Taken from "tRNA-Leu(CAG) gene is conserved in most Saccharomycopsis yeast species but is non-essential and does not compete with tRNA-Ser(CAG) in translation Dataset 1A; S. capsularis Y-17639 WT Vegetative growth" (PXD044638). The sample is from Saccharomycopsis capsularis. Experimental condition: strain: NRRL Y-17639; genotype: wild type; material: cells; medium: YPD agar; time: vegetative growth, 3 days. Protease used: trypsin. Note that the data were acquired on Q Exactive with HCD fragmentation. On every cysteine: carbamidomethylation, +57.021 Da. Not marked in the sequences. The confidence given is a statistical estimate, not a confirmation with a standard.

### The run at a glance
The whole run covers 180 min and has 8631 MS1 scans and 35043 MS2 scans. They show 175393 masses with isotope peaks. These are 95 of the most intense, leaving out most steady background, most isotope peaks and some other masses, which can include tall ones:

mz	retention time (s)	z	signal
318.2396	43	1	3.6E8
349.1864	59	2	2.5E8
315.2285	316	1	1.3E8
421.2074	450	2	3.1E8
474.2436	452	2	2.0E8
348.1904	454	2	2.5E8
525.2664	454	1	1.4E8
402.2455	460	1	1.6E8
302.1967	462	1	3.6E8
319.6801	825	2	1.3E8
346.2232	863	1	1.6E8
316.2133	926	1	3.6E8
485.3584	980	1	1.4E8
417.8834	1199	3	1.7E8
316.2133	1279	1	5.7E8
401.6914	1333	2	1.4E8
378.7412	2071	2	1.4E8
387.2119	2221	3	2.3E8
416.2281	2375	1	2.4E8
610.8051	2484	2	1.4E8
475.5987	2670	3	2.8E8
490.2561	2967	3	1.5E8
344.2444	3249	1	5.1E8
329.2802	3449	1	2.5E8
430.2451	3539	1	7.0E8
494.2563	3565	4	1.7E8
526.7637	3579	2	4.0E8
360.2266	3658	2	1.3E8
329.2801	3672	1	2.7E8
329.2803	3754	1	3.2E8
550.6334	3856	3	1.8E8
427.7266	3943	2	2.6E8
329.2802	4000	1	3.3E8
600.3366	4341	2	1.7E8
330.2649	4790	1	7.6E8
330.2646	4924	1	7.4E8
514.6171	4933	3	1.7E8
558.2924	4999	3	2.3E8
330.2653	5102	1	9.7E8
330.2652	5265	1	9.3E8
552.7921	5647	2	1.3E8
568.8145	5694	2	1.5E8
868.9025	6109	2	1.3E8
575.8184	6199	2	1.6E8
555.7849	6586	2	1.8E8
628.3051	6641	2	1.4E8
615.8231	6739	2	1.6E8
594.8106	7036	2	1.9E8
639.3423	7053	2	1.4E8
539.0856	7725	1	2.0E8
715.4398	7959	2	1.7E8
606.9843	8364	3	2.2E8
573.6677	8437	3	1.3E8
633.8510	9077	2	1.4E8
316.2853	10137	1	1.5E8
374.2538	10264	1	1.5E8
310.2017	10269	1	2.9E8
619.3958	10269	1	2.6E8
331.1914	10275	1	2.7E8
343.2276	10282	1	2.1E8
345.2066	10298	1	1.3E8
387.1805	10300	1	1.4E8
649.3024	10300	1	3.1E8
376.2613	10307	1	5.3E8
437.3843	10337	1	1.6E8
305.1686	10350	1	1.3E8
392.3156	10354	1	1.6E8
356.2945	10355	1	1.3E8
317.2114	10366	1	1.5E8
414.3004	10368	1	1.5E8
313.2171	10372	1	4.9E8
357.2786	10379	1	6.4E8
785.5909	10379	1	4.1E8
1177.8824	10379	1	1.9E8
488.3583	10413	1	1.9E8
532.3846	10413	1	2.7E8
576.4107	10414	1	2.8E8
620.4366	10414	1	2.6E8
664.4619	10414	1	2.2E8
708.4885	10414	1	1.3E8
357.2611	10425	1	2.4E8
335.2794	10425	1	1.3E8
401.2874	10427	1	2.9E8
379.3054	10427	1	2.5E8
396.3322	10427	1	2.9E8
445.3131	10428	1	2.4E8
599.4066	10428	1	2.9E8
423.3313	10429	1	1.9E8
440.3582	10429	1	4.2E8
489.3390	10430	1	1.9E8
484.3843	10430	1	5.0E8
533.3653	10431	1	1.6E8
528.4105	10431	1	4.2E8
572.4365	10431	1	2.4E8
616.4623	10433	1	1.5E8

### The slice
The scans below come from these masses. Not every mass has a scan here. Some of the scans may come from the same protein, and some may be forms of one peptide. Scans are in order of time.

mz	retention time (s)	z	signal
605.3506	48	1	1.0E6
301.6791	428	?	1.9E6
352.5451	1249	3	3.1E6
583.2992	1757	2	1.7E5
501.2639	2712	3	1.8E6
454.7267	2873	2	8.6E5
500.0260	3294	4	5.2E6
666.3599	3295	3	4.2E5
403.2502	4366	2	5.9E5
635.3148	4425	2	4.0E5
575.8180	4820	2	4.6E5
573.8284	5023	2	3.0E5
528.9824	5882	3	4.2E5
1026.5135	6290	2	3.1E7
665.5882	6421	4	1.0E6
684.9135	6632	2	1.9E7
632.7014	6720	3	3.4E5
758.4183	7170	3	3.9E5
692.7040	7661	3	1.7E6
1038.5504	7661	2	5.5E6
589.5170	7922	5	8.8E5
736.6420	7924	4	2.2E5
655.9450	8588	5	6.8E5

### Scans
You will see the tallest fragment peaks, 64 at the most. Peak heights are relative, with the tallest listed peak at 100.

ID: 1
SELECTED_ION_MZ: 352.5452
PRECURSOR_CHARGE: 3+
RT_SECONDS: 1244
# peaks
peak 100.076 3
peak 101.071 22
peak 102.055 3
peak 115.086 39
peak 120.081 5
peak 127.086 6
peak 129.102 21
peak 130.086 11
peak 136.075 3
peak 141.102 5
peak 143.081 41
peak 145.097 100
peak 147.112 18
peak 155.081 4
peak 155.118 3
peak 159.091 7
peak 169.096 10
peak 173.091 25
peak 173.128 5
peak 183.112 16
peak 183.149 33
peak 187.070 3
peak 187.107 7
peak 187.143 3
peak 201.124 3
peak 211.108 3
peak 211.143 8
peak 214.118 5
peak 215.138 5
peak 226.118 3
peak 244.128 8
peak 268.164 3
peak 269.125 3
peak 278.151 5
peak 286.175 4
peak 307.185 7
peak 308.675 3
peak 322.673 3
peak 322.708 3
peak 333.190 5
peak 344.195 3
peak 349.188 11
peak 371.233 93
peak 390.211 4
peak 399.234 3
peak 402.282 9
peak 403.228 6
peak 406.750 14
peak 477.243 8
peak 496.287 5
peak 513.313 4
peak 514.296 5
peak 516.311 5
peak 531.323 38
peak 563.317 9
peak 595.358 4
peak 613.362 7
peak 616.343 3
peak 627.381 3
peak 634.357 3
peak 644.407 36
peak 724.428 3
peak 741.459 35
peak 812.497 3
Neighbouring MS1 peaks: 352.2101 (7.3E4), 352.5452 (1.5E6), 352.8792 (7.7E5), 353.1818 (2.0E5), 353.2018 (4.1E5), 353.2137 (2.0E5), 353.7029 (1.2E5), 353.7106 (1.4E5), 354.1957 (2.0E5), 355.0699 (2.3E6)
Ranking: {"TAAAPIERVK": "secure"}
Peak assignments:
- y1, 147.112
- y3, 402.282
- y4, 531.323
- y5, 644.407
- y5^2, 322.708
- y6, 741.459
- y6^2, 371.233
- y7, 812.497
- y7^2, 406.750
- b2, 173.091
- b3, 244.128
- y1-H2O, 129.102
- y1-NH3, 130.086
- y4-H2O, 513.313
- y4-NH3, 514.296
- y5-NH3, 627.381
- y6-NH3, 724.428
- b2-H2O, 155.081
- b3-H2O, 226.118
- a2, 145.097
- internal-AA-CO, 115.086
- internal-AP-CO, 141.102
- internal-AA, 143.081
- internal-AP, 169.096
- internal-PI-CO, 183.149
- internal-PI, 211.143
- internal-AAA, 214.118
- internal-IER, 399.234
- internal-PIER, 496.287
- internal-PIERV, 595.358
- E immonium, 102.055

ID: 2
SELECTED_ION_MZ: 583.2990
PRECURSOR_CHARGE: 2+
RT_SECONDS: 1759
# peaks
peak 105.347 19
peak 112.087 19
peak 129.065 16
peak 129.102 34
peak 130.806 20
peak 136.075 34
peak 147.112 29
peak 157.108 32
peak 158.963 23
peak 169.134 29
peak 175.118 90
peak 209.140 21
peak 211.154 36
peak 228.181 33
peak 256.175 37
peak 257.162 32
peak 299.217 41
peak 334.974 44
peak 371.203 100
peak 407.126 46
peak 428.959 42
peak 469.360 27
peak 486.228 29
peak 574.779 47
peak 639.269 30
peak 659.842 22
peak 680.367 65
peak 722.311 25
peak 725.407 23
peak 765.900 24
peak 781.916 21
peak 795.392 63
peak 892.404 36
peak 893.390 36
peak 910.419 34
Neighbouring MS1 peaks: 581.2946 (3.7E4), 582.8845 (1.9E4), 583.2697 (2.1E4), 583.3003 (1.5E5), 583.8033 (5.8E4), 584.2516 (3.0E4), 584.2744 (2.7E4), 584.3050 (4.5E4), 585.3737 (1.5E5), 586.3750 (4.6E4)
Ranking: {"RVN(deam)DYATAVR": "secure"}
Peak assignments:
- y1, 175.118
- y6, 680.367
- y7, 795.392
- y8, 910.419
- b2, 256.175
- b3, 371.203
- b4, 486.228
- b8, 892.404
- y1-H2O, 157.108
- y2-NH3, 257.162
- y8-NH3, 893.390
- a2, 228.181
- p-NH3^2, 574.779
- R-NH3 immonium, 112.087
- Y immonium, 136.075

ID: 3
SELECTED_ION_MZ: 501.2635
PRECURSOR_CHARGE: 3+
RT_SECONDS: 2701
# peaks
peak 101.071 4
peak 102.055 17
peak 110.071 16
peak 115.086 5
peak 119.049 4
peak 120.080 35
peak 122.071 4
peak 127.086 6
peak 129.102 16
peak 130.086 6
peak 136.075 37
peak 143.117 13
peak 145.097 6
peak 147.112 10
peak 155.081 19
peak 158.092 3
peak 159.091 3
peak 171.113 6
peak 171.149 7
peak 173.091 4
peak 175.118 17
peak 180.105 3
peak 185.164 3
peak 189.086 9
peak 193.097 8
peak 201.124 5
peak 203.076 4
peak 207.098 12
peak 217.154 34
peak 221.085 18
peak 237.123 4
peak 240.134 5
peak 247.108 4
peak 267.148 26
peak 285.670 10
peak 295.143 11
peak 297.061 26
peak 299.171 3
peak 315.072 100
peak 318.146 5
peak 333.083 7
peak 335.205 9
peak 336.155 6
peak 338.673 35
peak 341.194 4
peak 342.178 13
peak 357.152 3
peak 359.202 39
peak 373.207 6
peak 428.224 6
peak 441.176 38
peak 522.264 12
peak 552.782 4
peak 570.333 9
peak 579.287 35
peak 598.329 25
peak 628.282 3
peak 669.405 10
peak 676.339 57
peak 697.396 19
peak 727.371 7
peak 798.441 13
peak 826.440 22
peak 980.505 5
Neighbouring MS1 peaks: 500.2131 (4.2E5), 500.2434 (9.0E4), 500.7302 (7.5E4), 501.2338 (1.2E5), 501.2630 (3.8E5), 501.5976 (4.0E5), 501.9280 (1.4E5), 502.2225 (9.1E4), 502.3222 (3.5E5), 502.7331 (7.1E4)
Ranking: {"VGDRVAVEPGYPSR": "secure"}
Peak assignments:
- y1, 175.118
- y3, 359.202
- y3^2, 180.105
- y4, 522.264
- y5, 579.287
- y6, 676.339
- y6^2, 338.673
- b4, 428.224
- b6, 598.329
- b7, 697.396
- b8, 826.440
- b10, 980.505
- y1-NH3, 158.092
- y3-H2O, 341.194
- y3-NH3, 342.178
- a2, 129.102
- a6, 570.333
- a7, 669.405
- a8, 798.441
- internal-PGY, 318.146
- E immonium, 102.055
- Y immonium, 136.075

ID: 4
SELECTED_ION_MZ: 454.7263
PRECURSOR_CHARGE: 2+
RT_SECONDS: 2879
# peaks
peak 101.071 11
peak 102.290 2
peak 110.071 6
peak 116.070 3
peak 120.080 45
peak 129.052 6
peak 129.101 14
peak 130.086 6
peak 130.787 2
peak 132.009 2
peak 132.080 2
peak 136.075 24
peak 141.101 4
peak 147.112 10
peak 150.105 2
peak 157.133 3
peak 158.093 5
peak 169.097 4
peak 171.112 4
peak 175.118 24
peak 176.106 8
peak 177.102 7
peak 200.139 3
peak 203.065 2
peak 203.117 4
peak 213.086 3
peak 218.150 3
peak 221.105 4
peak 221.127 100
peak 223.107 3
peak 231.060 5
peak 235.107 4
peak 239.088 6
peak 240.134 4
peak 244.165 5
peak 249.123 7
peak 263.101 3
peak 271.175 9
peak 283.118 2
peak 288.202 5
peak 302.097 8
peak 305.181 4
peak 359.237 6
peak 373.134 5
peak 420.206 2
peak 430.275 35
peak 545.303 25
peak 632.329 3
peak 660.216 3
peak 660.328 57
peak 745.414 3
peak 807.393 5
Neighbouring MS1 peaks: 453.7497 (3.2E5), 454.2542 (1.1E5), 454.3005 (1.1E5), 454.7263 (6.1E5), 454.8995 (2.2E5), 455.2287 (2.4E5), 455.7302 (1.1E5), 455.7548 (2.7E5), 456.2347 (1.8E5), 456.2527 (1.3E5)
Ranking: {"TFDDAALR": "secure"}
Peak assignments:
- y1, 175.118
- y2, 288.202
- y3, 359.237
- y4, 430.275
- y5, 545.303
- y6, 660.328
- y7, 807.393
- b2, 249.123
- y1-NH3, 158.093
- y2-NH3, 271.175
- a2, 221.127
- internal-DD-CO, 203.065
- internal-DD, 231.060
- internal-FD-CO, 235.107
- internal-FD, 263.101
- internal-DDA, 302.097
- internal-DDAA, 373.134
- F immonium, 120.080

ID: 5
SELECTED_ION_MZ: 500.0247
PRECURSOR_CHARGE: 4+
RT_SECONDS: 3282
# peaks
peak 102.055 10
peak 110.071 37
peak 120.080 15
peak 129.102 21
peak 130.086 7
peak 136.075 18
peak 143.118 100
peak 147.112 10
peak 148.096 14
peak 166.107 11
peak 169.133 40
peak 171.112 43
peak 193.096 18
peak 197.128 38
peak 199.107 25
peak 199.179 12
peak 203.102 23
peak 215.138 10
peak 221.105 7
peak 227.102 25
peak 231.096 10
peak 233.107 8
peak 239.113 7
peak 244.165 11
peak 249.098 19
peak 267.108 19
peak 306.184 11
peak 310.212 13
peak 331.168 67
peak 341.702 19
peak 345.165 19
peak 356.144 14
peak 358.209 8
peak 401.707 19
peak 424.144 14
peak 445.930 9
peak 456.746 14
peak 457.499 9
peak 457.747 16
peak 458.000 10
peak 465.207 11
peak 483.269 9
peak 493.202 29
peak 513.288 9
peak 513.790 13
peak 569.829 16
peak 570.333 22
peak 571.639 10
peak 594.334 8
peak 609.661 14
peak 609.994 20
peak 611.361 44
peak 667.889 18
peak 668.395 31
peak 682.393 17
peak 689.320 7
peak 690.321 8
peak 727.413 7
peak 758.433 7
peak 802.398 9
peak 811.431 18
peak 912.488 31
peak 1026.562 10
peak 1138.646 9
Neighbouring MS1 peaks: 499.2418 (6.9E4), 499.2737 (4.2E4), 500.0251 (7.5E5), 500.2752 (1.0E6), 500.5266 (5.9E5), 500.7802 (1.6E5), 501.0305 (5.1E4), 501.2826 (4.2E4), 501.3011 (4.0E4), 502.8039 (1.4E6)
Ranking: {"VAPEEHPVLLTEAPRNPK": "secure"}
Peak assignments:
- y1, 147.112
- y2, 244.165
- y3, 358.209
- y5, 611.361
- y5^2, 306.184
- y6, 682.393
- y6^2, 341.702
- y7, 811.431
- y8, 912.488
- y8^2, 456.746
- y9^2, 513.288
- y10, 1138.646
- y10^2, 569.829
- y12^2, 667.889
- y16^3, 609.661
- y16^4, 457.499
- b2, 171.112
- y1-H2O, 129.102
- y1-NH3, 130.086
- y5-NH3, 594.334
- y13-H2O^2, 727.413
- a2, 143.118
- internal-PVL, 310.212
- internal-PEE, 356.144
- internal-PEEH, 493.202
- internal-PEEHPV, 689.320
- E immonium, 102.055
- H immonium, 110.071
- y16^4 13C, 457.747
- y16^4 13C2, 458.000
- y10^2 13C, 570.333
- y16^3 13C, 609.994

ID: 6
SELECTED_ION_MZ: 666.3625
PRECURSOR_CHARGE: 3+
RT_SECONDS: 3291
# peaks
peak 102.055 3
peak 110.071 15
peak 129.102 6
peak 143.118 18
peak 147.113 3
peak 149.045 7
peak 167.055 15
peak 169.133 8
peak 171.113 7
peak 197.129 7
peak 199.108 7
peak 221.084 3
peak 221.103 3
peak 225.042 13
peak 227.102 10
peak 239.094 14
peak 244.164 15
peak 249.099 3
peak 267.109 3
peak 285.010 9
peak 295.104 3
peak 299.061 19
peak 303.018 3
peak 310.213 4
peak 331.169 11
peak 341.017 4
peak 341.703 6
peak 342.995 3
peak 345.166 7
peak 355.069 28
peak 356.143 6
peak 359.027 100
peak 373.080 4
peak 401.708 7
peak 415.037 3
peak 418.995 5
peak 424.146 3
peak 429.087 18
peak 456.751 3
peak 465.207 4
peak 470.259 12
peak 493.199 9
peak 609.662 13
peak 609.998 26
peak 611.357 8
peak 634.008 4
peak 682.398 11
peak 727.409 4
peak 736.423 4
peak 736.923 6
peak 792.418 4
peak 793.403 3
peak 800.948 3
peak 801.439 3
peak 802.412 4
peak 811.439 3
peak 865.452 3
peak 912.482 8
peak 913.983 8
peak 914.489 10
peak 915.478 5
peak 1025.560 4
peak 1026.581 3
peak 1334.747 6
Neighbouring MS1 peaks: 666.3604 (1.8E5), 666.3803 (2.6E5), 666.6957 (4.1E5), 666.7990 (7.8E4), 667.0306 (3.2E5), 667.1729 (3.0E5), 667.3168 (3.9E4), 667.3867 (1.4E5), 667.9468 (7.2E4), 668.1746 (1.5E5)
The same neutral mass as scan 5, in a different charge state and at about the same time. Recurring here: scan 5's y2, y5, y6, y6^2, y7, y8, y8^2 and y16^3.
Ranking: {"VAPEEHPVLLTEAPRNPK": "secure"}
Peak assignments:
- y1, 147.113
- y2, 244.164
- y5, 611.357
- y6, 682.398
- y6^2, 341.703
- y7, 811.439
- y8, 912.482
- y8^2, 456.751
- y9, 1025.560
- y13^2, 736.423
- y14^2, 800.948
- y15^2, 865.452
- y16^2, 913.983
- y16^3, 609.662
- b2, 171.113
- y1-H2O, 129.102
- y13-H2O^2, 727.409
- y14-NH3^2, 792.418
- a2, 143.118
- internal-PVL, 310.213
- internal-PEE, 356.143
- internal-PEEH, 493.199
- E immonium, 102.055
- H immonium, 110.071
- y16^3 13C, 609.998
- y13^2 13C, 736.923
- y16^2 13C, 914.489

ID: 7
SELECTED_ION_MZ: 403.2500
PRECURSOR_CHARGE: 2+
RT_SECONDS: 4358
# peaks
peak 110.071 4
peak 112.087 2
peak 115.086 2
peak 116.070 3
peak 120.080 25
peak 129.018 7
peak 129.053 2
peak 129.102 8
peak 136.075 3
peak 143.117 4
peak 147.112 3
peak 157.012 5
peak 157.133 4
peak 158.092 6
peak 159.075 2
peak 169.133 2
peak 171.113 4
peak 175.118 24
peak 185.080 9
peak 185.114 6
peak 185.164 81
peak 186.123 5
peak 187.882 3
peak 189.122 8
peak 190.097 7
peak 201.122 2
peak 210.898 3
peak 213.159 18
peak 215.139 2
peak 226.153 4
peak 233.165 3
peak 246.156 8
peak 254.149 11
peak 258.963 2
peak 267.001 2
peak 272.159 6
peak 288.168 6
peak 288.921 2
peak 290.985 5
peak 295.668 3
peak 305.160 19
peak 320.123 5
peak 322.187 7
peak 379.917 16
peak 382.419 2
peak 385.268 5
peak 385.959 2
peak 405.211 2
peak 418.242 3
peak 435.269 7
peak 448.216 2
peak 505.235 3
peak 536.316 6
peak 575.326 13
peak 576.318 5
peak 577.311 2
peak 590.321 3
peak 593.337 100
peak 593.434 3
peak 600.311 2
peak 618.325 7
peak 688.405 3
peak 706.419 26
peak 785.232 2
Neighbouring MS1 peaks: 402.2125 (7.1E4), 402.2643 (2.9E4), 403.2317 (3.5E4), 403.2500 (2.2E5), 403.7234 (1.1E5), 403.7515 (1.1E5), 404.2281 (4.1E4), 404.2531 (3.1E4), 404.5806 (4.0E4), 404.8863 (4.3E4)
Ranking: {"VLGTIFR": "secure"}
Peak assignments:
- y1, 175.118
- y2, 322.187
- y3, 435.269
- y4, 536.316
- y5, 593.337
- y6, 706.419
- b2, 213.159
- y1-NH3, 158.092
- y2-NH3, 305.160
- y3-NH3, 418.242
- y5-H2O, 575.326
- y5-H2O^2, 288.168
- y6-H2O, 688.405
- a2, 185.164
- internal-LG-CO, 143.117
- internal-GT, 159.075
- internal-LG, 171.113
- internal-TI, 215.139
- internal-LGT-H2O, 254.149
- internal-LGT, 272.159
- R-NH3 immonium, 112.087
- F immonium, 120.080

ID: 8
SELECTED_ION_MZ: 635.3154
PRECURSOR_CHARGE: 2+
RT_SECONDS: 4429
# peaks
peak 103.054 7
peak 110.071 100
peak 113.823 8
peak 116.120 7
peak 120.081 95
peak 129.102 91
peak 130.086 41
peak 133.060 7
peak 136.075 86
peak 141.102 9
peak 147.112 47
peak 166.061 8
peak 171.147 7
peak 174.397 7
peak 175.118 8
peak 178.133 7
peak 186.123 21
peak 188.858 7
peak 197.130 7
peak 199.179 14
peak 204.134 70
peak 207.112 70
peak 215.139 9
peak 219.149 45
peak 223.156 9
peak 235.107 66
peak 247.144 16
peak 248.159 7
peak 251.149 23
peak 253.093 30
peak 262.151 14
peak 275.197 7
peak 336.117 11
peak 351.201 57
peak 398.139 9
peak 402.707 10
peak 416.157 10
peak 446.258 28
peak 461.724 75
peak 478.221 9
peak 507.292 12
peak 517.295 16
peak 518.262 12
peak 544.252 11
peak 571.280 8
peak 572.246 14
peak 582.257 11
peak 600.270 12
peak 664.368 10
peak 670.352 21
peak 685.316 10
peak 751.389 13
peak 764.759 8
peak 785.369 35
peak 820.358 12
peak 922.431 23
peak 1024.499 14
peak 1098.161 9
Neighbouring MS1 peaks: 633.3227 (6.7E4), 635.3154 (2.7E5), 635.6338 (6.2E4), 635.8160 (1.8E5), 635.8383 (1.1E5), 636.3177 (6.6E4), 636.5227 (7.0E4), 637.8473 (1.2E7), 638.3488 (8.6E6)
Ranking: {"AYLHDYGVFGK": "secure"}
Peak assignments:
- y1, 147.112
- y2, 204.134
- y3, 351.201
- y5, 507.292
- y6, 670.352
- y7, 785.369
- y8, 922.431
- y8^2, 461.724
- y9^2, 518.262
- b2, 235.107
- b5, 600.270
- b7, 820.358
- y1-H2O, 129.102
- y1-NH3, 130.086
- y2-H2O, 186.123
- b5-H2O, 582.257
- a2, 207.112
- internal-VF-CO, 219.149
- internal-LH-CO, 223.156
- internal-VF, 247.144
- internal-LH, 251.149
- internal-HD, 253.093
- internal-DYG, 336.117
- internal-HDY, 416.157
- H immonium, 110.071
- F immonium, 120.081
- Y immonium, 136.075

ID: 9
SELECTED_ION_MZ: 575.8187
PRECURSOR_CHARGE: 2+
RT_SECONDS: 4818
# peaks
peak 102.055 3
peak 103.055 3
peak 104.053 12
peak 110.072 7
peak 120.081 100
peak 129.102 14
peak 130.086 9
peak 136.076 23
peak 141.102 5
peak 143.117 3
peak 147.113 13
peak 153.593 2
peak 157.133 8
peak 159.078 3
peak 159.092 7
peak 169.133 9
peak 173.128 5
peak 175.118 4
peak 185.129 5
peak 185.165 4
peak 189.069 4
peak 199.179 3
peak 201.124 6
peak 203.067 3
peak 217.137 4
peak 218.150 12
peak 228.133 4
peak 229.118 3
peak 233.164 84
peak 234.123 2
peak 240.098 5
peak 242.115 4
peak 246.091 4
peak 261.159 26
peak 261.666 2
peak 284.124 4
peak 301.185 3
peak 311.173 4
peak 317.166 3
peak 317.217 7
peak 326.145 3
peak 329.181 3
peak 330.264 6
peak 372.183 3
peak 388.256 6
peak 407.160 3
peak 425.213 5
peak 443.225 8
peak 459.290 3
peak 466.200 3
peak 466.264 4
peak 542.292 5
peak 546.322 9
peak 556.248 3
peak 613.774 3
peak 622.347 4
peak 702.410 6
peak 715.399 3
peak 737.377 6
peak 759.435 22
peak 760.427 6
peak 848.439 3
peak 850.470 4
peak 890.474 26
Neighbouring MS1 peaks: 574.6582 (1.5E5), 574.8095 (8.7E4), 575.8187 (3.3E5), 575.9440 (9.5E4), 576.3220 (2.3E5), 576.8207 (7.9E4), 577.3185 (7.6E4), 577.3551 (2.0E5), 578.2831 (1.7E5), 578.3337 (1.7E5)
Ranking: {"FLMGGVSAAVAK": "secure"}
Peak assignments:
- y1, 147.113
- y2, 218.150
- y3, 317.217
- y4, 388.256
- y5, 459.290
- y6, 546.322
- y8, 702.410
- y9, 759.435
- y10, 890.474
- b2, 261.159
- y1-H2O, 129.102
- y1-NH3, 130.086
- y2-NH3, 201.124
- a2, 233.164
- internal-SA, 159.078
- internal-MG, 189.069
- internal-MGG, 246.091
- internal-VSAA, 329.181
- M immonium, 104.053
- F immonium, 120.081

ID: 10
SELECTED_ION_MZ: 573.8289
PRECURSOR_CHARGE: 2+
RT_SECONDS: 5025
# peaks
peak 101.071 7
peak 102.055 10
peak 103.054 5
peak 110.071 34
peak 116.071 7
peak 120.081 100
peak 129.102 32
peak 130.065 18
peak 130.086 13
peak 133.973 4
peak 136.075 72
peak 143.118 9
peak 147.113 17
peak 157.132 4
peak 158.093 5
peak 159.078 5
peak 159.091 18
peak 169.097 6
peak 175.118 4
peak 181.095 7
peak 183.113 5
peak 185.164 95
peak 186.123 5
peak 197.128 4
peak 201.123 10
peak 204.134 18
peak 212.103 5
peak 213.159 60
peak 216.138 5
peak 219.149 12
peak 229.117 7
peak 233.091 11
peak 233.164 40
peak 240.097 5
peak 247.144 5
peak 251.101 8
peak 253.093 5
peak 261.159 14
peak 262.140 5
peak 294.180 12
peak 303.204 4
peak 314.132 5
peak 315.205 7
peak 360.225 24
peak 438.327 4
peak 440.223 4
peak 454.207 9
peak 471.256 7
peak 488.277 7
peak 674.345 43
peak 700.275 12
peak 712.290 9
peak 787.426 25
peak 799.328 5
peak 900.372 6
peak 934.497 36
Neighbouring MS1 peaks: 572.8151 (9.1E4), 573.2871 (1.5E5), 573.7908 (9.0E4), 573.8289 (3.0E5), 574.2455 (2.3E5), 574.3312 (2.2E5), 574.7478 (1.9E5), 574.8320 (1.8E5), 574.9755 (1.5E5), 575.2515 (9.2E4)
Ranking: {"LVFLGEQGVGK": "secure"}
Peak assignments:
- y1, 147.113
- y2, 204.134
- y3, 303.204
- y5, 488.277
- y7, 674.345
- y9, 934.497
- b2, 213.159
- b3, 360.225
- b7, 787.426
- y1-H2O, 129.102
- y1-NH3, 130.086
- y2-H2O, 186.123
- y5-NH3, 471.256
- a2, 185.164
- internal-VF-CO, 219.149
- internal-FL-CO, 233.164
- internal-VF, 247.144
- internal-FL, 261.159
- Q immonium, 101.071
- E immonium, 102.055
- F immonium, 120.081

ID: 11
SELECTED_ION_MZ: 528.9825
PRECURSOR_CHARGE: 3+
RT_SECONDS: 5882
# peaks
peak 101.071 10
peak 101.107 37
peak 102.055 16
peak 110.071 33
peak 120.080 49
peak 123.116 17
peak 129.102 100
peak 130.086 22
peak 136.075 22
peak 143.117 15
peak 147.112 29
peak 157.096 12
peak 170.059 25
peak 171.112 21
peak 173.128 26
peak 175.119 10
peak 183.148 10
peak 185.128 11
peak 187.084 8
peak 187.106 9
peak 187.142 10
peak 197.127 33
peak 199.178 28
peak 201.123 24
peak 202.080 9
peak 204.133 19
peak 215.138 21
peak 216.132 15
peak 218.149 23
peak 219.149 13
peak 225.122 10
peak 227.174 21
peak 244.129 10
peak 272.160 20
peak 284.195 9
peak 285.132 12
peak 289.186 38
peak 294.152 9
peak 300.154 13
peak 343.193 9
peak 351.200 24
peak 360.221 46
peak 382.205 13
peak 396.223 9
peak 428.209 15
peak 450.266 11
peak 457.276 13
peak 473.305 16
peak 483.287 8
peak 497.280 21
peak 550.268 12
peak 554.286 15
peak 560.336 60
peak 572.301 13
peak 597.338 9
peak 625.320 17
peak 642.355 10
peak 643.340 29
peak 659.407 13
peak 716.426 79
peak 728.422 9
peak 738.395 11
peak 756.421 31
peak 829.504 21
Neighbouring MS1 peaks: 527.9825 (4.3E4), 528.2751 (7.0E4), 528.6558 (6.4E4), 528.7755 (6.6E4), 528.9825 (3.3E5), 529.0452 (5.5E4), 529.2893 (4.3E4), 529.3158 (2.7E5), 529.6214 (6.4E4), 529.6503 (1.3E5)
Ranking: {"SKLGAN(deam)AILGVSLAAAK": "secure"}
Peak assignments:
- y1, 147.112
- y2, 218.149
- y3, 289.186
- y4, 360.221
- y5, 473.305
- y6, 560.336
- y7, 659.407
- y8, 716.426
- y9, 829.504
- b2, 216.132
- b5, 457.276
- b6, 572.301
- b7, 643.340
- b8, 756.421
- y1-H2O, 129.102
- y1-NH3, 130.086
- y2-NH3, 201.123
- y3-NH3, 272.160
- y4-NH3, 343.193
- b6-H2O, 554.286
- b7-H2O, 625.320
- a8, 728.422
- internal-LG-CO, 143.117
- internal-GV, 157.096
- internal-LG, 171.112
- internal-AI, 185.128
- internal-VS, 187.106
- internal-IL-CO, 199.178
- internal-IL, 227.174
- internal-GVS, 244.129
- internal-ILG, 284.195
- internal-N(deam)AI, 300.154
- K immonium, 101.107

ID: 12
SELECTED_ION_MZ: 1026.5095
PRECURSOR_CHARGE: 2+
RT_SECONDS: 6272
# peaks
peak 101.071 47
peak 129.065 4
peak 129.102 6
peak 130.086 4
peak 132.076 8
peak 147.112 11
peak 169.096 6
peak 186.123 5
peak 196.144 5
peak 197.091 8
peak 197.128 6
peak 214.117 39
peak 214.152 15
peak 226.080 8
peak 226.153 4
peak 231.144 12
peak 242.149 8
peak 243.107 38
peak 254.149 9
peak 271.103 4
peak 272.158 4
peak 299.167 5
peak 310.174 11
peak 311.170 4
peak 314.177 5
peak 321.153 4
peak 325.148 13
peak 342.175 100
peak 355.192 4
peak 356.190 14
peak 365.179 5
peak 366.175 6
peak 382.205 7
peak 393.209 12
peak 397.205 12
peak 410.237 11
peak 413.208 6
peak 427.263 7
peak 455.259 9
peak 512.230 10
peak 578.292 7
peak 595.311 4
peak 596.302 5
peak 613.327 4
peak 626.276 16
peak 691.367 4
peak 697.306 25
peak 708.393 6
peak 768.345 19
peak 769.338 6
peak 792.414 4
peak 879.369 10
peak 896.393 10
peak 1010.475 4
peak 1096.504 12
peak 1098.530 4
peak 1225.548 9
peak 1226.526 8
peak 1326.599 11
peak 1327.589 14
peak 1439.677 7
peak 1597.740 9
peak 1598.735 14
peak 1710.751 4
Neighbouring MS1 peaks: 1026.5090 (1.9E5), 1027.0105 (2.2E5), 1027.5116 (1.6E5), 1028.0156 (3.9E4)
Ranking: {"VNQIGTLSE(me)SIQAANDSYK": "favoured"}
Peak assignments:
- y1, 147.112
- y2, 310.174
- y3, 397.205
- y4, 512.230
- y5, 626.276
- y6, 697.306
- y7, 768.345
- y8, 896.393
- y10, 1096.504
- y12, 1326.599
- y13, 1439.677
- y15, 1597.740
- b2, 214.117
- b3, 342.175
- b4, 455.259
- b6, 613.327
- y1-H2O, 129.102
- y1-NH3, 130.086
- y8-NH3, 879.369
- b2-NH3, 197.091
- b3-NH3, 325.148
- b6-H2O, 595.311
- b6-NH3, 596.302
- b7-H2O, 708.393
- a2, 186.123
- a3, 314.177
- a4, 427.263
- internal-QI-CO, 214.152
- internal-QI, 242.149
- internal-NQ, 243.107
- internal-IGT-H2O, 254.149
- internal-IGT, 272.158
- internal-QIG, 299.167
- internal-NQI, 356.190
- internal-NQIG, 413.208
- Q immonium, 101.071
- y15 13C, 1598.735

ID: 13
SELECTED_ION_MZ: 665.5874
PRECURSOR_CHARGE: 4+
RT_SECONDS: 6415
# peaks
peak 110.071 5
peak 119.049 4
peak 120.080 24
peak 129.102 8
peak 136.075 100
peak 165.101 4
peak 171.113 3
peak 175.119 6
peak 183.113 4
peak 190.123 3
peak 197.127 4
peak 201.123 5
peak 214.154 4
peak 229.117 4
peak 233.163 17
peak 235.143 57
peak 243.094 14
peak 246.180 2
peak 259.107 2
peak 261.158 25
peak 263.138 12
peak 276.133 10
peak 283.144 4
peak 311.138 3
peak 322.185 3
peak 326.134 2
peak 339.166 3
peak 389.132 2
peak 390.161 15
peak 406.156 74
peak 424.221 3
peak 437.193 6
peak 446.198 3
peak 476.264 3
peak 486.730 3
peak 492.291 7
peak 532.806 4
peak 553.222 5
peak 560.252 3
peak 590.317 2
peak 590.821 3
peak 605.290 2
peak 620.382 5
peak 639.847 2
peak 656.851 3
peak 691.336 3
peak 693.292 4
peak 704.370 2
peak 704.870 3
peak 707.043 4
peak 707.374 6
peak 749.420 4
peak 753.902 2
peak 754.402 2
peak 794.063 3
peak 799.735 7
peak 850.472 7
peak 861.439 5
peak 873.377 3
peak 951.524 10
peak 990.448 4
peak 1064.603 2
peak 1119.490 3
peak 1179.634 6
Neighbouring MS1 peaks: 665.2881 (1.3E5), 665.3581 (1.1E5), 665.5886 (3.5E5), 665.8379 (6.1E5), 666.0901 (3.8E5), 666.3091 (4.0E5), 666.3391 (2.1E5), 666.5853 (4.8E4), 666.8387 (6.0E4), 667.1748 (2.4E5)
Ranking: {"YVYDSRGNPTVEVDLTTEKGLFR": "secure"}
Peak assignments:
- y1, 175.119
- y2, 322.185
- y4, 492.291
- y5, 620.382
- y6, 749.420
- y7, 850.472
- y8, 951.524
- y8^2, 476.264
- y9, 1064.603
- y9^2, 532.806
- y10, 1179.634
- y10^2, 590.317
- y11^2, 639.847
- y12^2, 704.370
- y13^2, 753.902
- y19^3, 707.043
- y21^3, 799.735
- b2, 263.138
- a2, 235.143
- internal-GL, 171.113
- internal-TV-H2O, 183.113
- internal-TV, 201.123
- internal-VE, 229.117
- internal-LF-CO, 233.163
- internal-LF, 261.158
- F immonium, 120.080
- Y immonium, 136.075
- y10^2 13C, 590.821
- y12^2 13C, 704.870
- y19^3 13C, 707.374
- y13^2 13C, 754.402

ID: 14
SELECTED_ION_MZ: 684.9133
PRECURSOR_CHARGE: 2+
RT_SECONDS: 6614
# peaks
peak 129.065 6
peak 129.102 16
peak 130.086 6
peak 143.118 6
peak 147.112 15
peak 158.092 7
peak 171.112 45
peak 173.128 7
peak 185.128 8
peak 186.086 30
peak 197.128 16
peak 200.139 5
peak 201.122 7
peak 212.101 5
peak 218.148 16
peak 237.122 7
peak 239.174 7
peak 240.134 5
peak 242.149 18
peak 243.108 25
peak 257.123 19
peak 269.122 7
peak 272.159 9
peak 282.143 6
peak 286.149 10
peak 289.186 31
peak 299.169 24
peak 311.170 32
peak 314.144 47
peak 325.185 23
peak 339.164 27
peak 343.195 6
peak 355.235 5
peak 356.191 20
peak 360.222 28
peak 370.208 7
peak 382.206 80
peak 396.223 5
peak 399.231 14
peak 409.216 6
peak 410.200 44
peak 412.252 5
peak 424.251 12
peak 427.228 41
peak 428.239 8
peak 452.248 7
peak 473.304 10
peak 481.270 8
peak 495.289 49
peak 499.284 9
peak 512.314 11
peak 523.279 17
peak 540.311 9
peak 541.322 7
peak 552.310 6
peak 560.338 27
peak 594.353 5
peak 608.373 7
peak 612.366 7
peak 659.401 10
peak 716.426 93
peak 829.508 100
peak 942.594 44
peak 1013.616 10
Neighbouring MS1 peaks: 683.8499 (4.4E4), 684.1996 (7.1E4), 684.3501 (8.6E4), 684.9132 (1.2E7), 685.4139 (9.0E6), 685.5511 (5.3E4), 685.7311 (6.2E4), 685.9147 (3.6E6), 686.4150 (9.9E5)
Relative to scan 11, the neutral mass is about 216.11 Da lighter. Shared peaks include that scan's y2, y3, y4, y5, y6, y7, y8 and y9. Moved by the same mass: that scan's b6 to 356.191 (b4 here), b7 to 427.228 (b5 here), b8 to 540.311 (b6 here).
Ranking: {"LGANAILGVSLAAAK": "secure"}
Peak assignments:
- y1, 147.112
- y2, 218.148
- y3, 289.186
- y4, 360.222
- y5, 473.304
- y6, 560.338
- y7, 659.401
- y8, 716.426
- y9, 829.508
- y10, 942.594
- b2, 171.112
- b3, 242.149
- b4, 356.191
- b5, 427.228
- b6, 540.311
- y1-H2O, 129.102
- y1-NH3, 130.086
- y2-H2O, 200.139
- y2-NH3, 201.122
- y3-NH3, 272.159
- y4-NH3, 343.195
- b4-NH3, 339.164
- b5-H2O, 409.216
- b5-NH3, 410.200
- b6-NH3, 523.279
- a2, 143.118
- a5, 399.231
- a6, 512.314
- internal-GA, 129.065
- internal-AN-CO, 158.092
- internal-AI, 185.128
- internal-AN, 186.086
- internal-GAN, 243.108
- internal-ANA, 257.123
- internal-NAI, 299.169
- internal-GANA, 314.144
- internal-AILG, 355.235
- internal-ANAI, 370.208
- internal-NAIL, 412.252

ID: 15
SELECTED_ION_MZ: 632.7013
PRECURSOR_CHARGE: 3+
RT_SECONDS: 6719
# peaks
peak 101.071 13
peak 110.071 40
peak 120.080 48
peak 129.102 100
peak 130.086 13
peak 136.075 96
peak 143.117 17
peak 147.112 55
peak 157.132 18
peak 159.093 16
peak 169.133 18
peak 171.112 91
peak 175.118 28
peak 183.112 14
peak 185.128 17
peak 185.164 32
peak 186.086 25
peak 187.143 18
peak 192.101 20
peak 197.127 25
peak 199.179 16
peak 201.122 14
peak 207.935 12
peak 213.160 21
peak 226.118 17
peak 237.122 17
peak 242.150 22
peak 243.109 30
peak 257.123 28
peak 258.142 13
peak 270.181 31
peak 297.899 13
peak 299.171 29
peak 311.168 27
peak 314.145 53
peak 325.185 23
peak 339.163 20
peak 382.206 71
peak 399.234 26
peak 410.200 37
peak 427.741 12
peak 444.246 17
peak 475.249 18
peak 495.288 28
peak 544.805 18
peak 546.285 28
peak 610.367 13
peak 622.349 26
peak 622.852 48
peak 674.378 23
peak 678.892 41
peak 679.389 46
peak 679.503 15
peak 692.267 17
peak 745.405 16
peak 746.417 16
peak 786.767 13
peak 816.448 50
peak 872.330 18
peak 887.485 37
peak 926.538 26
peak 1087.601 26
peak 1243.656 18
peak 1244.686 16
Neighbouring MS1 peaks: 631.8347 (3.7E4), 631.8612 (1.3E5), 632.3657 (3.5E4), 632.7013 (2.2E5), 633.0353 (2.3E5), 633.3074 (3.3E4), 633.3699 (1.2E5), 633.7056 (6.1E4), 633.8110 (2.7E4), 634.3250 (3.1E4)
Relative to scan 14, this peptide measures about 527.27 Da heavier. Shared peaks include scan 14's b2, b3 and y1. Shifted by that mass: scan 14's y2 to 745.405 (y8 here), y3 to 816.448 (y9 here), y4 to 887.485 (y10 here), y6 to 1087.601 (y12 here).
Ranking: {"LGANAILGVSLAAAKAGAAEK": "secure"}
Peak assignments:
- y1, 147.112
- y5, 475.249
- y6, 546.285
- y7, 674.378
- y8, 745.405
- y9, 816.448
- y10, 887.485
- y10^2, 444.246
- y12, 1087.601
- y14^2, 622.349
- y15^2, 678.892
- b2, 171.112
- b3, 242.150
- y1-H2O, 129.102
- y1-NH3, 130.086
- y2-H2O, 258.142
- b4-NH3, 339.163
- b5-NH3, 410.200
- a2, 143.117
- internal-GAN, 243.109
- internal-ANA, 257.123
- internal-LGV, 270.181
- internal-NAI, 299.171
- internal-GANA, 314.145
- y15^2 13C, 679.389

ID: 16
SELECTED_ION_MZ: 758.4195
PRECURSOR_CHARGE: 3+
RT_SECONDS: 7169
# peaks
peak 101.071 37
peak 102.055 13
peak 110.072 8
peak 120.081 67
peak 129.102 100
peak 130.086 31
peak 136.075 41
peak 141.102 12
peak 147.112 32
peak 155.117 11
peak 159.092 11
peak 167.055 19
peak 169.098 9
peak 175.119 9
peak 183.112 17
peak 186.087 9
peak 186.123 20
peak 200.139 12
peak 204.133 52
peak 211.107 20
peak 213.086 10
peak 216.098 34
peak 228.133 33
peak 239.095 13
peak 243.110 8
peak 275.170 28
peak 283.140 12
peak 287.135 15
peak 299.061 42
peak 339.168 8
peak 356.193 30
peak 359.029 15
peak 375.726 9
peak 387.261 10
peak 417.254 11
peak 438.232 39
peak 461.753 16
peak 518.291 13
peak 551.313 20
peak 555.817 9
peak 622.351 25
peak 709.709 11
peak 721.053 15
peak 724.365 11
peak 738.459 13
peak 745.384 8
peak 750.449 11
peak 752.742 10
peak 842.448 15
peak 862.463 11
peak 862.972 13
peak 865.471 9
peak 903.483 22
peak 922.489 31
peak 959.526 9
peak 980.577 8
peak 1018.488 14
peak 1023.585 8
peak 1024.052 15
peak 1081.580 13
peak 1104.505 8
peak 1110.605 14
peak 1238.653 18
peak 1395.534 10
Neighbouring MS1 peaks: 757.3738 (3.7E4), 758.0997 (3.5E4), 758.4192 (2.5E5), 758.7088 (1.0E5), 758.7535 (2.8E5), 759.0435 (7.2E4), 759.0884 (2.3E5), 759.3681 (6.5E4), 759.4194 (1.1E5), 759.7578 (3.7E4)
Ranking: {"LNQILRIEEELGDKAIYAGK": "secure"}
Peak assignments:
- y1, 147.112
- y2, 204.133
- y3, 275.170
- y4, 438.232
- y5, 551.313
- y6, 622.351
- y7, 750.449
- y7^2, 375.726
- y8, 865.471
- y9, 922.489
- y9^2, 461.753
- y10^2, 518.291
- y17^2, 959.526
- b2, 228.133
- b3, 356.193
- b6, 738.459
- b8, 980.577
- b10, 1238.653
- y1-H2O, 129.102
- y1-NH3, 130.086
- y2-H2O, 186.123
- b2-NH3, 211.107
- b3-NH3, 339.168
- a2, 200.139
- p-NH3^3, 752.742
- internal-NQ, 243.110
- Q immonium, 101.071
- E immonium, 102.055
- Y immonium, 136.075

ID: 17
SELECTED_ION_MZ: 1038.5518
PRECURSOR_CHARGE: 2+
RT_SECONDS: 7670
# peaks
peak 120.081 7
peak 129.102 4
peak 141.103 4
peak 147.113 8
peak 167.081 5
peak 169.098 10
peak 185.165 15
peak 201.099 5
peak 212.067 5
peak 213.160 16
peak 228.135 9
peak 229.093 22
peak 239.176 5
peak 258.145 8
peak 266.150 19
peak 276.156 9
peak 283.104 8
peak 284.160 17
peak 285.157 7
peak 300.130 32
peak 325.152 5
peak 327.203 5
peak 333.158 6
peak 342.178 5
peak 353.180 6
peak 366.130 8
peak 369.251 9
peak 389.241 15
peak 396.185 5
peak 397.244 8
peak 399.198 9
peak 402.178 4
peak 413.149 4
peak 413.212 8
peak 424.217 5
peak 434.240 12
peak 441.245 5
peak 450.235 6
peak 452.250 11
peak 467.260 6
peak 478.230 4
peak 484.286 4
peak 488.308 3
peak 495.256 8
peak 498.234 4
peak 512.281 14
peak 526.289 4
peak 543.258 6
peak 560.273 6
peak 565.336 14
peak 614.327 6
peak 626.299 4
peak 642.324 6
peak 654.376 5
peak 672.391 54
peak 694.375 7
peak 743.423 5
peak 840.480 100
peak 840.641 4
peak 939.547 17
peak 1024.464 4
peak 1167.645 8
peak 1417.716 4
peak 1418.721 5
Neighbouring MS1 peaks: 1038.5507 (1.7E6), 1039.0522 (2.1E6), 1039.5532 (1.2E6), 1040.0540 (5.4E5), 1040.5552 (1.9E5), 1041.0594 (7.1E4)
Ranking: {"VLNNAFSYDLVPAPSVIEK": "secure"}
Peak assignments:
- y1, 147.113
- y2, 276.156
- y3, 389.241
- y4, 488.308
- y6, 672.391
- y7, 743.423
- y8, 840.480
- y9, 939.547
- y11, 1167.645
- b2, 213.160
- b3, 327.203
- b4, 441.245
- b5, 512.281
- b9, 1024.464
- y1-H2O, 129.102
- y2-H2O, 258.145
- y6-H2O, 654.376
- b4-NH3, 424.217
- b5-NH3, 495.256
- b6-NH3, 642.324
- a2, 185.165
- a5, 484.286
- internal-PA-CO, 141.103
- internal-PA, 169.098
- internal-NN-CO, 201.099
- internal-LN, 228.135
- internal-NN, 229.093
- internal-PAP, 266.150
- internal-PSV, 284.160
- internal-NNA, 300.130
- internal-NAF, 333.158
- internal-LNN, 342.178
- internal-PAPS, 353.180
- internal-SYD, 366.130
- internal-PSVI, 397.244
- internal-LNNA, 413.212
- internal-PAPSV, 452.250
- internal-PSVIE, 526.289
- internal-PAPSVI, 565.336
- F immonium, 120.081

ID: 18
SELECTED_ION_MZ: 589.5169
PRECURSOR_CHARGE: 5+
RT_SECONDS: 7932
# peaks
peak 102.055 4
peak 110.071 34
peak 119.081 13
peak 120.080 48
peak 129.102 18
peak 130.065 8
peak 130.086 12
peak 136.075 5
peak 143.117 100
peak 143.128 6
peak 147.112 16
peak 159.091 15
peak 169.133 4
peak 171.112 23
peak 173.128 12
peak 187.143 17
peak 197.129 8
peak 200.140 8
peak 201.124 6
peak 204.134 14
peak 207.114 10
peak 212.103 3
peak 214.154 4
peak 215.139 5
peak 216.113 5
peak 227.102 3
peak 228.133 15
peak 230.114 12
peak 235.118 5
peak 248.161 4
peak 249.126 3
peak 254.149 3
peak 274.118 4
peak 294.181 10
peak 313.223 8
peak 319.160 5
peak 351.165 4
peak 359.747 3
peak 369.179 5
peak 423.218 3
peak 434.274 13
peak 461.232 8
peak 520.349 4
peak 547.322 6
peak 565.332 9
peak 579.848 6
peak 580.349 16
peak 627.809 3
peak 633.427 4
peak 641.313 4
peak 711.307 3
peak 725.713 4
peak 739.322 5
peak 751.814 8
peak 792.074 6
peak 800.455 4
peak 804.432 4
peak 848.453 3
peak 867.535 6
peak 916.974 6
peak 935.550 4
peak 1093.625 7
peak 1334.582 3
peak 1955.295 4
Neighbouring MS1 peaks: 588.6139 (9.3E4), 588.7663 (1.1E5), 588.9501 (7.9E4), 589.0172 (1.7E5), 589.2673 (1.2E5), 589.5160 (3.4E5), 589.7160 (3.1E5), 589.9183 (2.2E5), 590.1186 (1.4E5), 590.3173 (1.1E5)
Ranking: {"GLGITQSLGWVHYETHAPEPHILLFK": "probable"}
Peak assignments:
- y1, 147.112
- y2, 294.181
- y3^2, 204.134
- y4, 520.349
- y5, 633.427
- y7, 867.535
- y7^2, 434.274
- y9, 1093.625
- y9^2, 547.322
- y20^3, 792.074
- b2, 171.112
- b3, 228.133
- y1-H2O, 129.102
- y1-NH3, 130.086
- b17-H2O^2, 916.974
- a2, 143.117
- a3, 200.140
- internal-SL-CO, 173.128
- internal-IT-CO, 187.143
- internal-IT-H2O, 197.129
- internal-SL, 201.124
- internal-TQ-H2O, 212.103
- internal-IT, 215.139
- internal-PE, 227.102
- internal-TQ, 230.114
- internal-PH, 235.118
- E immonium, 102.055
- H immonium, 110.071
- F immonium, 120.080
- Y immonium, 136.075
- W immonium, 159.091

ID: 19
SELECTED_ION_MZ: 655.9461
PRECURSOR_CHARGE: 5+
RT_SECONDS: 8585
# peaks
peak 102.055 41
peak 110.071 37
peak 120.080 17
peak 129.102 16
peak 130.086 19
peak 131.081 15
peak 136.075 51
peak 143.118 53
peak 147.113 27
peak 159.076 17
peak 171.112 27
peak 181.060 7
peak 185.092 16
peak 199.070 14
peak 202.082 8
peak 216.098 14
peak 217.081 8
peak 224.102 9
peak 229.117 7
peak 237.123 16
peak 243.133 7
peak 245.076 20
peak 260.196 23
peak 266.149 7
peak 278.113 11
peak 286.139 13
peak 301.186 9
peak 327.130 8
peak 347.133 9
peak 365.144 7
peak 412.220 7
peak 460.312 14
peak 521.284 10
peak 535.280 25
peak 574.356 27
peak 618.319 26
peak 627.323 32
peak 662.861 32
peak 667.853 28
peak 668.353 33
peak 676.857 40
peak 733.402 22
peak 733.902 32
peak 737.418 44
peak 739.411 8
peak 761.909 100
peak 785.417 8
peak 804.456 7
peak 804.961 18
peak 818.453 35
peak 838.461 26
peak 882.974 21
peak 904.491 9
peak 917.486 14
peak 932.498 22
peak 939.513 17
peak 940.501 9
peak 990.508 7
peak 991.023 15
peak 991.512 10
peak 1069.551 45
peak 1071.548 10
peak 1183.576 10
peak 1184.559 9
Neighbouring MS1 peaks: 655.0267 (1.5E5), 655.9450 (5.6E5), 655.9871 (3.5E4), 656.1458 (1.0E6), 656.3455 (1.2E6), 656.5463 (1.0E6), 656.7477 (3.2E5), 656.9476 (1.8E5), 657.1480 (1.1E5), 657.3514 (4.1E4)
Ranking: {"FRAPEALFHPSVLGLESAGIDETTYNSILK": "secure"}
Peak assignments:
- y1, 147.113
- y2, 260.196
- y4, 460.312
- y5, 574.356
- y6, 737.418
- y7, 838.461
- y8, 939.513
- y10, 1183.576
- y28^3, 991.512
- b8, 932.498
- b9, 1069.551
- b9^2, 535.280
- b11^2, 627.323
- b12^2, 676.857
- b13^2, 733.402
- b14^2, 761.909
- b15^2, 818.453
- b16^2, 882.974
- b19^2, 990.508
- y1-H2O, 129.102
- y1-NH3, 130.086
- b11-H2O^2, 618.319
- b12-H2O^2, 667.853
- b17-H2O^2, 917.486
- internal-SA-CO, 131.081
- internal-LG-CO, 143.118
- internal-SA, 159.076
- internal-LG, 171.112
- internal-PS, 185.092
- internal-ES-H2O, 199.070
- internal-NS, 202.082
- internal-SAG, 216.098
- internal-ES, 217.081
- internal-ID, 229.117
- internal-LE, 243.133
- internal-DE, 245.076
- internal-YN, 278.113
- internal-GID, 286.139
- internal-YNS-H2O, 347.133
- internal-YNS, 365.144
- E immonium, 102.055
- H immonium, 110.071
- F immonium, 120.080
- Y immonium, 136.075
- b12-H2O^2 13C, 668.353
- b13^2 13C, 733.902

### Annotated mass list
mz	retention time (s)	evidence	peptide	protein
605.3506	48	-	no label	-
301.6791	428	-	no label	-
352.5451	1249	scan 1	TAAAPIERVK	ADP/ATP translocase (A0AAV5QJW1)
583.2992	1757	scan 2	RVN(deam)DYATAVR	Cytochrome c oxidase subunit 6, mitochondrial (A0AAV5QIE4)
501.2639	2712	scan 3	VGDRVAVEPGYPSR	L-iditol 2-dehydrogenase (A0AAV5QMF9)
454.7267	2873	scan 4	TFDDAALR	Fatty acid synthase subunit beta (A0AAV5QXV4)
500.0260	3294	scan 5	VAPEEHPVLLTEAPRNPK	act1
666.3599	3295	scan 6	VAPEEHPVLLTEAPRNPK	act1
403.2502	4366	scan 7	VLGTIFR	Fatty acid synthase subunit beta (A0AAV5QXV4)
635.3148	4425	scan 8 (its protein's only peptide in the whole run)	AYLHDYGVFGK	Mitochondrial 37S ribosomal protein (A0AAV5QDM7) (rests on one peptide)
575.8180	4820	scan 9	FLMGGVSAAVAK	ADP/ATP translocase (A0AAV5QJW1)
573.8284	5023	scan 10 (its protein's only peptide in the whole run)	LVFLGEQGVGK	Rab family GTPase (A0AAV5QDQ3) (rests on one peptide)
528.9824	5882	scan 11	SKLGAN(deam)AILGVSLAAAK	phosphopyruvate hydratase (A0AAV5QIS0)
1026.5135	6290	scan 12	VNQIGTLSE(me)SIQAANDSYK (uncertain)	phosphopyruvate hydratase (A0AAV5QIS0), if the peptide is right
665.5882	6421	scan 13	YVYDSRGNPTVEVDLTTEKGLFR	phosphopyruvate hydratase (A0AAV5QIS0)
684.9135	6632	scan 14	LGANAILGVSLAAAK	phosphopyruvate hydratase (A0AAV5QIS0)
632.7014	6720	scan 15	LGANAILGVSLAAAKAGAAEK	phosphopyruvate hydratase (A0AAV5QIS0)
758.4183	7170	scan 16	LNQILRIEEELGDKAIYAGK	phosphopyruvate hydratase (A0AAV5QIS0)
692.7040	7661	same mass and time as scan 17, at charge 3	VLNNAFSYDLVPAPSVIEK	Cytochrome c oxidase subunit 6, mitochondrial (A0AAV5QIE4)
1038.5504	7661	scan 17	VLNNAFSYDLVPAPSVIEK	Cytochrome c oxidase subunit 6, mitochondrial (A0AAV5QIE4)
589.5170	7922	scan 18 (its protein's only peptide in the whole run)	GLGITQSLGWVHYETHAPEPHILLFK	Cyclin-dependent kinases regulatory subunit (A0AAV5QJW8) (rests on one peptide)
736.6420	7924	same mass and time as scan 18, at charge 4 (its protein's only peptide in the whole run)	GLGITQSLGWVHYETHAPEPHILLFK	Cyclin-dependent kinases regulatory subunit (A0AAV5QJW8) (rests on one peptide)
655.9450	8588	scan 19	FRAPEALFHPSVLGLESAGIDETTYNSILK	act1

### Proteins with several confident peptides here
- Scans 1 and 9: 2 peptides of ADP/ATP translocase (DASC09_022960, A0AAV5QJW1, Saccharomycopsis crataegensis). These scans cover residues 9-30 of its 301 residues.
- Scans 2 and 17: 2 peptides of Cytochrome c oxidase subunit 6, mitochondrial (DASC09_018970, A0AAV5QIE4, Saccharomycopsis crataegensis). These scans cover residues 65-83 and 90-99 of its 141 residues.
- Scans 4 and 7: 2 peptides of Fatty acid synthase subunit beta (DASC09_062620, A0AAV5QXV4, Saccharomycopsis crataegensis). These scans cover residues 1399-1405 and 1884-1891 of its 2069 residues.
- Scans 5, 6 and 19: 2 peptides of Actin (act1, Q9P3W8, Saccharomycopsis capsularis). These scans cover residues 64-81 and 223-252 of its 326 residues.
- Scans 11, 13, 14, 15 and 16: 5 peptides of phosphopyruvate hydratase (DASC09_020680, A0AAV5QIS0, Saccharomycopsis crataegensis). These scans cover residues 10-32, 104-126 and 409-428 of its 436 residues. Scan 12 may belong here too.